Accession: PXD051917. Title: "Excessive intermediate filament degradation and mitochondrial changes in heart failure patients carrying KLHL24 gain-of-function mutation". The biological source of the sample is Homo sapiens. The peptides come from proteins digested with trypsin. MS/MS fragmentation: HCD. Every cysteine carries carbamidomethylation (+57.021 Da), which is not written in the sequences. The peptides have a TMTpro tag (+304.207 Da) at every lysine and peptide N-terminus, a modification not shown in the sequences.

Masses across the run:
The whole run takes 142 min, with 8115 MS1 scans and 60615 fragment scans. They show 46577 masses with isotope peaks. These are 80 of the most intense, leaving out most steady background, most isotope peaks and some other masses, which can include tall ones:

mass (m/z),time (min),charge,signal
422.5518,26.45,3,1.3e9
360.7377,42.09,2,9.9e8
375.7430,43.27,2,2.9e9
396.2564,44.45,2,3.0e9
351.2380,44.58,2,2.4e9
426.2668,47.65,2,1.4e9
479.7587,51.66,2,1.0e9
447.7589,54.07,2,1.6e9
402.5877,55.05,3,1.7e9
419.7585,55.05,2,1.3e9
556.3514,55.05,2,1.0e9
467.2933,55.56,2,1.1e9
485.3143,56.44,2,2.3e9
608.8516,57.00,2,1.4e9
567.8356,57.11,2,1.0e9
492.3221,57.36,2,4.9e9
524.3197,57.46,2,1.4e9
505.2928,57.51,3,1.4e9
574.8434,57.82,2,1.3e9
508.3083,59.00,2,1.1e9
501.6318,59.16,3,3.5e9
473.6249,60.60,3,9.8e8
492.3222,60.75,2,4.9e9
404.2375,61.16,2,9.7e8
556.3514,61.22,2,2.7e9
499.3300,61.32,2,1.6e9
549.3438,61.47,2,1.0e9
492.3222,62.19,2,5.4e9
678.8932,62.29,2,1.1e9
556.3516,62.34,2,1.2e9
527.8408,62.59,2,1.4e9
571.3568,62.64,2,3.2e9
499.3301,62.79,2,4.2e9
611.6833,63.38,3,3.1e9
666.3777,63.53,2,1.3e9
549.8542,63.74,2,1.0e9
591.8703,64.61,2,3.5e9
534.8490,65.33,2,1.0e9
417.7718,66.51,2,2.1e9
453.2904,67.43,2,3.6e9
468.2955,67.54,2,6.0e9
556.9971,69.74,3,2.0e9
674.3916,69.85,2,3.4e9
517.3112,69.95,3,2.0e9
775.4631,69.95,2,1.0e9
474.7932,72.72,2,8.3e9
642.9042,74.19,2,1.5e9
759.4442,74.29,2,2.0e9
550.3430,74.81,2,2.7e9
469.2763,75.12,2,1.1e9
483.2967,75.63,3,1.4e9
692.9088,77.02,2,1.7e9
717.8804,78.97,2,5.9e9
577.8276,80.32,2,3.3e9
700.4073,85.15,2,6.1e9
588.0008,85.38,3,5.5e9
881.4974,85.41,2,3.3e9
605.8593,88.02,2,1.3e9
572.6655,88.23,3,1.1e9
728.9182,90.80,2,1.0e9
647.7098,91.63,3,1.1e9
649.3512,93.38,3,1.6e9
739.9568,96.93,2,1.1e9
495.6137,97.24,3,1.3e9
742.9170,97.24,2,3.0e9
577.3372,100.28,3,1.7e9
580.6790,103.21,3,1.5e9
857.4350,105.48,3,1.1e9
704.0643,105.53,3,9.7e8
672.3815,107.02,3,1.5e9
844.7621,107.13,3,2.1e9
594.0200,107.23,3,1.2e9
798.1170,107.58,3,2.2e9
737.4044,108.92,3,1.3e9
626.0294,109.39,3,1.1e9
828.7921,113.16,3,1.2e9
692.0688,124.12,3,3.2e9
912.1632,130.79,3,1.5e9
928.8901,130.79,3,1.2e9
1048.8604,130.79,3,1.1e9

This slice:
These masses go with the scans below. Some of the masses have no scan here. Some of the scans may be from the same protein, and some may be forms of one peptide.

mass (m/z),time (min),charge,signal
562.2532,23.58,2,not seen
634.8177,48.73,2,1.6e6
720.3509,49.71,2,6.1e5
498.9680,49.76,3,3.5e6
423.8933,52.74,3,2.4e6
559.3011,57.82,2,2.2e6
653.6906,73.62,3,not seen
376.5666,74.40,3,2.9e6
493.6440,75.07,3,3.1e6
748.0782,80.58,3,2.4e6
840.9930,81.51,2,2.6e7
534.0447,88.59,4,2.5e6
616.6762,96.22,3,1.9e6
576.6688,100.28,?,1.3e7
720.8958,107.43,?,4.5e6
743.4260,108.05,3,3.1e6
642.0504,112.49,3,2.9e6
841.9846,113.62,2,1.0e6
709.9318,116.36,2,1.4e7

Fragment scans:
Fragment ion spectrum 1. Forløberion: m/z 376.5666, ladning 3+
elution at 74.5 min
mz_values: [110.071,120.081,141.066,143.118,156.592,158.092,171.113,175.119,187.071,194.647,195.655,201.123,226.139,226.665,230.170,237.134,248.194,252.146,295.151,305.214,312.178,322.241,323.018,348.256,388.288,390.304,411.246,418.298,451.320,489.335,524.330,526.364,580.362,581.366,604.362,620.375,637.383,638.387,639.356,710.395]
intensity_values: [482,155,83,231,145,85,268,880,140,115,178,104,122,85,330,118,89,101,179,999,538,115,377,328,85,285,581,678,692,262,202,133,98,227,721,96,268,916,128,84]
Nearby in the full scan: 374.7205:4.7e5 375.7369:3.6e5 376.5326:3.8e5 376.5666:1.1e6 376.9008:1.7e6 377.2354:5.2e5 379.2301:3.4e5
Putative peptide: IADIVHR (prob. 0.99)
Protein: FAST kinase domain-containing protein 1, mitochondrial (FASTKD1, Q53R41)
Interpreted peaks:
m/z 175.119: y1+
m/z 312.178: y2+
m/z 156.592: y2++
m/z 411.246: y3+
m/z 524.330: y4+
m/z 639.356: y5+
m/z 710.395: y6+
m/z 418.298: b1+
m/z 489.335: b2+
m/z 604.362: b3+
m/z 158.092: y1-NH3+
m/z 295.151: y2-NH3+
m/z 390.304: a1+
m/z 187.071: internal-AD
m/z 237.134: internal-VH
m/z 110.071: imm. H
m/z 305.214: tag ion

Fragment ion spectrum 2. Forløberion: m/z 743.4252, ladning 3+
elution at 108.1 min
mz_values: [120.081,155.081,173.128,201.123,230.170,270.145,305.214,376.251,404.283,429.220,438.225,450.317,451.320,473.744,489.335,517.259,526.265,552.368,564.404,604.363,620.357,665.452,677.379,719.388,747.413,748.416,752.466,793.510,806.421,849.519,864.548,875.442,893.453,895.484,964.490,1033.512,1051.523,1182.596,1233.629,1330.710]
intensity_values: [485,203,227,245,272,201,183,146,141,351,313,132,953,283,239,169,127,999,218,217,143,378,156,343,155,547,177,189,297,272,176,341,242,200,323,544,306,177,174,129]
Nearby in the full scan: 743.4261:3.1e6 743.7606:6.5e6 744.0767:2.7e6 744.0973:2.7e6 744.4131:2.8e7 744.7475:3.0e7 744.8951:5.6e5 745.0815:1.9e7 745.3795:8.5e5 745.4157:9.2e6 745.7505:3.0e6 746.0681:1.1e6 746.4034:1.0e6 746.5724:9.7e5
Putative peptide: AIDDSSASISLAQLTK (prob. 0.99)
Protein: E3 ubiquitin-protein ligase RBBP6 (RBBP6, Q7Z6E9)
Interpreted peaks:
m/z 451.320: y1+
m/z 552.368: y2+
m/z 665.452: y3+
m/z 793.510: y4+
m/z 864.548: y5+
m/z 376.251: b1+
m/z 489.335: b2+
m/z 604.363: b3+
m/z 719.388: b4+
m/z 806.421: b5+
m/z 893.453: b6+
m/z 964.490: b7+
m/z 1051.523: b8+
m/z 875.442: b6-H2O+
m/z 1033.512: b8-H2O+
m/z 1233.629: b10-H2O+
m/z 173.128: internal-SI-CO
m/z 201.123: internal-SI
m/z 305.214: tag ion

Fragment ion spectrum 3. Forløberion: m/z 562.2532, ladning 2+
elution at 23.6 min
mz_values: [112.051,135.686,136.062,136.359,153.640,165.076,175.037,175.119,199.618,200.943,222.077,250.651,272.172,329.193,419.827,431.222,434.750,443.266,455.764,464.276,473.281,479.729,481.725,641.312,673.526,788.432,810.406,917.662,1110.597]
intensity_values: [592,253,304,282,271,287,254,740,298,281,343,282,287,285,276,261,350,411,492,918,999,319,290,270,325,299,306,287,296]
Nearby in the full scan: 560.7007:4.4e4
Putative peptide: no peptide assigned

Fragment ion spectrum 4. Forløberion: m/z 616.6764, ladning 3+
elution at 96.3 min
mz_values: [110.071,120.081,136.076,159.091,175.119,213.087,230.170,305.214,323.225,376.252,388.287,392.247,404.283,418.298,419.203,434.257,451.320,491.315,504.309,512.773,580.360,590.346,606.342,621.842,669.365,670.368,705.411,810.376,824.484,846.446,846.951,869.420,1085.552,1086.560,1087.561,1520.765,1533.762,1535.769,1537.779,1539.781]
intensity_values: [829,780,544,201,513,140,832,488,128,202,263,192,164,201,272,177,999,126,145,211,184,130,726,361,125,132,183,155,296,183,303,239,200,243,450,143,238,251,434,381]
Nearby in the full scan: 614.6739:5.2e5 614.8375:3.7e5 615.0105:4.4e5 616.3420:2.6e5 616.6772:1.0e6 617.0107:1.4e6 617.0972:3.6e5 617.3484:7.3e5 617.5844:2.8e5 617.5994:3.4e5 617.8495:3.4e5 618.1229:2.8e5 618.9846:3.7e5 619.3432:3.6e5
Putative peptide: SVDFRDPFEK (prob. 0.99)
Protein: E3 ubiquitin-protein ligase RBBP6 (RBBP6, Q7Z6E9)
Interpreted peaks:
m/z 451.320: y1+
m/z 580.360: y2+
m/z 824.484: y4+
m/z 621.842: y7++
m/z 392.247: b1+
m/z 491.315: b2+
m/z 606.342: b3+
m/z 512.773: b6++
m/z 419.203: internal-DFR
m/z 120.081: imm. F
m/z 305.214: tag ion

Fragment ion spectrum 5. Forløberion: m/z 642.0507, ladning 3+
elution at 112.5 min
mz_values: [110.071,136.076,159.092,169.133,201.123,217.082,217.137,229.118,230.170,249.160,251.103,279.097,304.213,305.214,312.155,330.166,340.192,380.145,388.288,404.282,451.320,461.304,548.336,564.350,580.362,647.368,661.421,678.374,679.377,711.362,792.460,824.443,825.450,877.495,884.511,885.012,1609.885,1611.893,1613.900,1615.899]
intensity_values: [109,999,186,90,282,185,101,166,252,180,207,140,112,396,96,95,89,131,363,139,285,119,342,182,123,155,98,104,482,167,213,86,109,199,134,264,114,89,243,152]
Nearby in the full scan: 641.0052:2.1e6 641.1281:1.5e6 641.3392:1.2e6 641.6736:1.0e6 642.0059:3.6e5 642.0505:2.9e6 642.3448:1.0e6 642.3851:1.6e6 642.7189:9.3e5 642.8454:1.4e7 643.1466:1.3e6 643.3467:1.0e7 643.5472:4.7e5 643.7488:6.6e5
Putative peptide: VAGDIESLLDRK (prob. 0.90)
Protein: Voltage-dependent calcium channel subunit alpha-2/delta-2 (CACNA2D2, Q9NY47)
Interpreted peaks:
m/z 451.320: y1+
m/z 304.213: y2++
m/z 404.282: b1+
m/z 647.368: b4+
m/z 305.214: tag ion

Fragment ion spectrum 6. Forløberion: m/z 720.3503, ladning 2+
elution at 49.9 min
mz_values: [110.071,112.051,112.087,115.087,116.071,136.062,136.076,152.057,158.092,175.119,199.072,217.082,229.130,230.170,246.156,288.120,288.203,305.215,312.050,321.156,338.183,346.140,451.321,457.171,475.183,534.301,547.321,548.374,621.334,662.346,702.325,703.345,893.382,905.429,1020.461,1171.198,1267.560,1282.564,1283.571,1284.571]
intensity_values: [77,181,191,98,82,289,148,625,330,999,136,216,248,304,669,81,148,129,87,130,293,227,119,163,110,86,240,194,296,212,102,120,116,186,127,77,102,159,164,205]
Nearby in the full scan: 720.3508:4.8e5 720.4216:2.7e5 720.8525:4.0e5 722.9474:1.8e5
Putative peptide: DDQDDVSSVR (prob. 0.99)
Protein: La-related protein 1B (LARP1B, Q659C4)
Interpreted peaks:
m/z 175.119: y1+
m/z 547.321: y5+
m/z 662.346: y6+
m/z 905.429: y8+
m/z 1020.461: y9+
m/z 893.382: b5+
m/z 158.092: y1-NH3+
m/z 112.087: imm. R-NH3
m/z 305.215: tag ion

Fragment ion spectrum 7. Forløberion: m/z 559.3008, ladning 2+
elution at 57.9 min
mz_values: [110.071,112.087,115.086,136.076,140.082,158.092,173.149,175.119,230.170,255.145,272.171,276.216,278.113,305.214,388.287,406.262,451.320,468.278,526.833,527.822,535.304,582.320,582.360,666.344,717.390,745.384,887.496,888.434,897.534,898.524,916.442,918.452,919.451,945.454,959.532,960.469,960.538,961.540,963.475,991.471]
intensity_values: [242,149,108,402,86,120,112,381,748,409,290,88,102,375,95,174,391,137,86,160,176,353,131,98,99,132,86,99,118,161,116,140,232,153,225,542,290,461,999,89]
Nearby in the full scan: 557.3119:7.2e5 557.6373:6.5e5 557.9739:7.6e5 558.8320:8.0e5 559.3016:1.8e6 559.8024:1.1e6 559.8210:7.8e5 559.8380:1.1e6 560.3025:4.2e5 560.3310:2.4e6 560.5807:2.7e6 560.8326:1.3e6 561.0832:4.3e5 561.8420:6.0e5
Putative peptide: unknown

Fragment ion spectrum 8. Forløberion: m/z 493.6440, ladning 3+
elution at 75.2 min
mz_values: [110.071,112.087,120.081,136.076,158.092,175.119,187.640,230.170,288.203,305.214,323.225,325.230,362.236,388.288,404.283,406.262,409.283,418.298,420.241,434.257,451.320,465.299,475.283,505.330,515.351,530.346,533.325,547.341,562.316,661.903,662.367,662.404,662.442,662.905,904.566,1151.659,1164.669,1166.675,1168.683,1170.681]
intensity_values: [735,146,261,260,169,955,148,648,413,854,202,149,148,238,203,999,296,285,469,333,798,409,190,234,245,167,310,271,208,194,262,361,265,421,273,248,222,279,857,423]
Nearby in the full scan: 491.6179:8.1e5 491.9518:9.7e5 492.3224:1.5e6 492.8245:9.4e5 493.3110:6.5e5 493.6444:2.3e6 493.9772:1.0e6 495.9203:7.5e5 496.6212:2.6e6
Putative peptide: DLEPLKR (prob. 0.90)
Protein: Ubiquitin-like modifier-activating enzyme 7 (UBA7, P41226)
Interpreted peaks:
m/z 175.119: y1+
m/z 409.283: y4++
m/z 530.346: y6++
m/z 420.241: b1+
m/z 533.325: b2+
m/z 662.367: b3+
m/z 158.092: y1-NH3+
m/z 505.330: a2+
m/z 112.087: imm. R-NH3
m/z 305.214: tag ion

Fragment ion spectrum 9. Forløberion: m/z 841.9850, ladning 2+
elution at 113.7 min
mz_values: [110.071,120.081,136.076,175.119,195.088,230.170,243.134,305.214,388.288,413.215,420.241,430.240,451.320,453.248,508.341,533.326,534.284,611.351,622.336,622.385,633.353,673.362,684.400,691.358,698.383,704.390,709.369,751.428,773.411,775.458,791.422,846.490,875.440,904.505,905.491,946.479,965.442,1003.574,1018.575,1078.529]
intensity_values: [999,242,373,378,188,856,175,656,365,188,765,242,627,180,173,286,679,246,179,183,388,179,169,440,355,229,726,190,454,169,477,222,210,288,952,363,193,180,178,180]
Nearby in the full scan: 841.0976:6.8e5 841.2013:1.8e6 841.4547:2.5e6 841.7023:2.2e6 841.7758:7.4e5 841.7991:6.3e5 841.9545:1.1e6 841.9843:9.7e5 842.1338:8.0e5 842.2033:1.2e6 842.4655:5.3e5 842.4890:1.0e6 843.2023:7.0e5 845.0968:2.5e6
Putative peptide: LDLEAWAEK (prob. 0.55) / LDELRDEGK (prob. 0.35)
Protein: Voltage-dependent calcium channel subunit alpha-2/delta-2 (CACNA2D2, Q9NY47), if the peptide is right
Interpreted peaks (first sequence):
m/z 451.320: y1+
m/z 533.326: b2+
m/z 775.458: b4+
m/z 846.490: b5+
m/z 305.214: tag ion

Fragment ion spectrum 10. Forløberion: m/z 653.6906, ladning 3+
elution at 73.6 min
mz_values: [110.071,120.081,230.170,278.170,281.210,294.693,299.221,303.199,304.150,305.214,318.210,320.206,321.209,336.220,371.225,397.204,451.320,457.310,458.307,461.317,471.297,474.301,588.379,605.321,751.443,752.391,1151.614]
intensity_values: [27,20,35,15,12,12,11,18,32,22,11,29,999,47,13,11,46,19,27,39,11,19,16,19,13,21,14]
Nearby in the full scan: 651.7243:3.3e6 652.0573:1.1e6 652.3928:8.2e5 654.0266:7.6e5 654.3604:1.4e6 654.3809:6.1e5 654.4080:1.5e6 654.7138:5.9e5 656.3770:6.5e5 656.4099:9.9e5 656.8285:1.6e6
Putative peptide: ENGFTQQVYHK (prob. 0.90)
Protein: La-related protein 1B (LARP1B, Q659C4)
Interpreted peaks:
m/z 451.320: y1+
m/z 588.379: y2+
m/z 294.693: y2++
m/z 751.443: y3+
m/z 605.321: b3+
m/z 752.391: b4+
m/z 110.071: imm. H
m/z 120.081: imm. F
m/z 305.214: tag ion

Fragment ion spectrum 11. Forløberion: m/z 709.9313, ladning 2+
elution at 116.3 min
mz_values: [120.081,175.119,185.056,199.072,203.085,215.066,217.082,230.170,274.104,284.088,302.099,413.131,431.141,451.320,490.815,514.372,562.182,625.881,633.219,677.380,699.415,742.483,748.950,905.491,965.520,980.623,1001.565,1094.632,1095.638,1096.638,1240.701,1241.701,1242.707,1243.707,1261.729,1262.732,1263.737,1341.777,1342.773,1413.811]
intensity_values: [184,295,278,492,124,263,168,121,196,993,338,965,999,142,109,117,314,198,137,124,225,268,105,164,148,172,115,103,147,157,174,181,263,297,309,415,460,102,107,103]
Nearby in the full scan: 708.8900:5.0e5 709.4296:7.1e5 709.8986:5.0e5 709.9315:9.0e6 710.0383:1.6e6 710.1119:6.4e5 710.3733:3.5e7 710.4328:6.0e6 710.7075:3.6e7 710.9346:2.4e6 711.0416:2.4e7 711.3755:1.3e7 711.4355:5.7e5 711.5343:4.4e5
Putative peptide: IGSDVELLLR (prob. 0.90)
Protein: Complex III assembly factor LYRM7 (LYRM7, Q5U5X0)
Interpreted peaks:
m/z 175.119: y1+
m/z 514.372: y4+
m/z 742.483: y6+
m/z 1001.565: y9+
m/z 677.380: b4+
m/z 905.491: b6+

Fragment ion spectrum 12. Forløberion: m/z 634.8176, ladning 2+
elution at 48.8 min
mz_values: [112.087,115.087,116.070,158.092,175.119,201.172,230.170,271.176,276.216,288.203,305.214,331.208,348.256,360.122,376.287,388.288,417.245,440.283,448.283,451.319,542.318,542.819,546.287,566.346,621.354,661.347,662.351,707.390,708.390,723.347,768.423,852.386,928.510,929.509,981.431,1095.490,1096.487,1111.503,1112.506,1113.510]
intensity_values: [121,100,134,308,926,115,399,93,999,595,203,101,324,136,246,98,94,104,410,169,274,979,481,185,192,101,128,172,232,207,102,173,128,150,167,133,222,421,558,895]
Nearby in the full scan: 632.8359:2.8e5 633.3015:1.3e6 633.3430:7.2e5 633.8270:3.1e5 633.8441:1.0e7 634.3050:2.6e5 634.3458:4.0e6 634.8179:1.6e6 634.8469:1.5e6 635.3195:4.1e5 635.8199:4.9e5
Putative peptide: SSEDEELR (prob. 0.99)
Protein: Serine/threonine-protein phosphatase 1 regulatory subunit 10 (PPP1R10, Q96QC0)
Interpreted peaks:
m/z 175.119: y1+
m/z 288.203: y2+
m/z 417.245: y3+
m/z 546.287: y4+
m/z 723.347: b4+
m/z 852.386: b5+
m/z 981.431: b6+
m/z 158.092: y1-NH3+
m/z 271.176: y2-NH3+
m/z 112.087: imm. R-NH3
m/z 305.214: tag ion

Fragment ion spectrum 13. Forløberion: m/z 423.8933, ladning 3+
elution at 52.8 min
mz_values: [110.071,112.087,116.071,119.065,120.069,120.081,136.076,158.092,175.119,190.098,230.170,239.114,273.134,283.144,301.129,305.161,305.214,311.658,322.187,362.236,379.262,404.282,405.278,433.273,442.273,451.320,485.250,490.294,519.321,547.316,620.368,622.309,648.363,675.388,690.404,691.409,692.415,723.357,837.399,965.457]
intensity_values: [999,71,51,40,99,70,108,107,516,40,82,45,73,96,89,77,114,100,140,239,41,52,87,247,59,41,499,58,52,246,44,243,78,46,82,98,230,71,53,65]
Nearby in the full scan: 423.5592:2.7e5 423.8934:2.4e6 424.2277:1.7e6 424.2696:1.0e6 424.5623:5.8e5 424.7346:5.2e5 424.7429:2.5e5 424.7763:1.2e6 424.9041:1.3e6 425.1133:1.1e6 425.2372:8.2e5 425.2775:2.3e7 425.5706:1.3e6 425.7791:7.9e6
Putative peptide: GANTHYFR (prob. 0.99)
Protein: Ubiquitin-like modifier-activating enzyme 7 (UBA7, P41226)
Interpreted peaks:
m/z 175.119: y1+
m/z 322.187: y2+
m/z 485.250: y3+
m/z 622.309: y4+
m/z 311.658: y4++
m/z 723.357: y5+
m/z 837.399: y6+
m/z 362.236: b1+
m/z 433.273: b2+
m/z 547.316: b3+
m/z 648.363: b4+
m/z 158.092: y1-NH3+
m/z 305.161: y2-NH3+
m/z 405.278: a2+
m/z 519.321: a3+
m/z 620.368: a4+
m/z 239.114: internal-TH
m/z 273.134: internal-HY-CO
m/z 301.129: internal-HY
m/z 110.071: imm. H
m/z 112.087: imm. R-NH3
m/z 120.081: imm. F
m/z 136.076: imm. Y
m/z 305.214: tag ion

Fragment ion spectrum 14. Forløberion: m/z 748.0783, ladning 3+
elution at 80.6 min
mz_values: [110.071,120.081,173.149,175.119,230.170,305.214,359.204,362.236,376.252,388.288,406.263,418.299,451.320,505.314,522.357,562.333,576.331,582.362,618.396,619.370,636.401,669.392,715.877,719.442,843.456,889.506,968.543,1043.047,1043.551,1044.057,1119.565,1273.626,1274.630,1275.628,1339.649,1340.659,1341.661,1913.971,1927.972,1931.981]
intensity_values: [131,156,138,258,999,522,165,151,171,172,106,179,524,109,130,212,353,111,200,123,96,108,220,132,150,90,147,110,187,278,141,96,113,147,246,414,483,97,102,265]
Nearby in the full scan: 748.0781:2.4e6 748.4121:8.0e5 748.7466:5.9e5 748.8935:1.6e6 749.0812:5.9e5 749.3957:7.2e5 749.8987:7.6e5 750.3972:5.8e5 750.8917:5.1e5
Putative peptide: GVDKDFESSSMK (prob. 0.99)
Protein: E3 ubiquitin-protein ligase RBBP6 (RBBP6, Q7Z6E9)
Interpreted peaks:
m/z 451.320: y1+
m/z 582.362: y2+
m/z 669.392: y3+
m/z 843.456: y5+
m/z 1119.565: y7+
m/z 362.236: b1+
m/z 576.331: b3+
m/z 562.333: b5++
m/z 120.081: imm. F
m/z 305.214: tag ion

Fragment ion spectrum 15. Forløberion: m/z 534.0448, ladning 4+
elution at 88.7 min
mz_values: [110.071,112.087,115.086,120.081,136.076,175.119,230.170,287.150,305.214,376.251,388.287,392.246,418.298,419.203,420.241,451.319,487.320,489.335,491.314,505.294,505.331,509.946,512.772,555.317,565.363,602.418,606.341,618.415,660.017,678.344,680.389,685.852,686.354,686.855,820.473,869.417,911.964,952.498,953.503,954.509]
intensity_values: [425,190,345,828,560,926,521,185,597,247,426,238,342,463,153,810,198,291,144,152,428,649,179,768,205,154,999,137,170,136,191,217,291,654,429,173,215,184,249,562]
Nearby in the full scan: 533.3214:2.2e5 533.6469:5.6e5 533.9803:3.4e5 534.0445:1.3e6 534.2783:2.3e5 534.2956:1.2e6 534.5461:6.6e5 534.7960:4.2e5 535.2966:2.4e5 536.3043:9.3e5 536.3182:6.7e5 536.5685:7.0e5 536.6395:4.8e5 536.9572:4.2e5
Against scan 4, the neutral mass is about 285.14 Da heavier. Recurring here: scan 4's b1+, b2+, b3+ and b6++.
Putative peptide: SVDFRDPFEKER (prob. 0.90)
Protein: E3 ubiquitin-protein ligase RBBP6 (RBBP6, Q7Z6E9)
Interpreted peaks:
m/z 175.119: y1+
m/z 555.317: y6++
m/z 509.946: y9+++
m/z 392.246: b1+
m/z 491.314: b2+
m/z 606.341: b3+
m/z 512.772: b6++
m/z 419.203: internal-DFR
m/z 112.087: imm. R-NH3
m/z 120.081: imm. F
m/z 305.214: tag ion

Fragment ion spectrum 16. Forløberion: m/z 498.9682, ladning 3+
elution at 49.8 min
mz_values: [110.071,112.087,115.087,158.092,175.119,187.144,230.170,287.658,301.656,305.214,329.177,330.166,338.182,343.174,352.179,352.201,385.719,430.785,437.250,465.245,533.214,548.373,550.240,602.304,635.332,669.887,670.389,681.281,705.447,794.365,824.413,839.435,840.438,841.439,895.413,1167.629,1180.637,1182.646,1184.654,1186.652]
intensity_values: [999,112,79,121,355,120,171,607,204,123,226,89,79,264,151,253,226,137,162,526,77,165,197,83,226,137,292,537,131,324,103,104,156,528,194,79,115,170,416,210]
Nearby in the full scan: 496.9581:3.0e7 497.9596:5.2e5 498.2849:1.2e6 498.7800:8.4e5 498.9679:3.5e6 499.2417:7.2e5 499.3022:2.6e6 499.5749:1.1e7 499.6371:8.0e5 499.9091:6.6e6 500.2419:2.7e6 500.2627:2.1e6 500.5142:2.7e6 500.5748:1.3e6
Putative peptide: SQDVGRPK (prob. 0.90)
Protein: Ubiquitin-like modifier-activating enzyme 7 (UBA7, P41226)
Interpreted peaks:
m/z 548.373: y2+
m/z 430.785: y5++
m/z 635.332: b3+
m/z 112.087: imm. R-NH3
m/z 305.214: tag ion
Looks chimeric with: CHTIMNCTR, 3+, precursor 499.58. Ions: y1+ 175.119, y4+ 550.240, b2+ 602.304, y5+ 681.281, y6+ 794.365, y7+ 895.413

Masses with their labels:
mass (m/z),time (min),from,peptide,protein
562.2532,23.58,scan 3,not assigned,-
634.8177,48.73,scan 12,SSEDEELR,PPP1R10
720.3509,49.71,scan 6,DDQDDVSSVR,LARP1B
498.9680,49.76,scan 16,SQDVGRPK,UBA7
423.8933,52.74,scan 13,GANTHYFR,UBA7
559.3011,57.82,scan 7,not assigned,-
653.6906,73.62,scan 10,ENGFTQQVYHK,LARP1B
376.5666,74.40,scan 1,IADIVHR,FASTKD1
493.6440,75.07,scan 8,DLEPLKR,UBA7
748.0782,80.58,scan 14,GVDKDFESSSMK,RBBP6
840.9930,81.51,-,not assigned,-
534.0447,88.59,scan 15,SVDFRDPFEKER,RBBP6
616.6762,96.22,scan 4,SVDFRDPFEK,RBBP6
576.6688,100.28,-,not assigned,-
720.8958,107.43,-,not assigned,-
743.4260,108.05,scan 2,AIDDSSASISLAQLTK,RBBP6
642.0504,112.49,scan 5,VAGDIESLLDRK,CACNA2D2
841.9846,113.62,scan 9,LDLEAWAEK (uncertain),"CACNA2D2, if the peptide is right"
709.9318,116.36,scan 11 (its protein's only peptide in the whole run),IGSDVELLLR,LYRM7 (rests on one peptide)

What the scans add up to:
- Scans 2, 4, 14 and 15: 4 peptides of E3 ubiquitin-protein ligase RBBP6 (RBBP6, Q7Z6E9). These scans cover residues 101-116, 815-826 and 1155-1166 of its 1792 residues.
- Scans 6 and 10: 2 peptides of La-related protein 1B (LARP1B, Q659C4). These scans cover residues 129-138 and 704-714 of its 914 residues.
- Scans 8, 13 and 16: 3 peptides of Ubiquitin-like modifier-activating enzyme 7 (UBA7, P41226). These scans cover residues 197-204, 325-331 and 485-492 of its 1012 residues.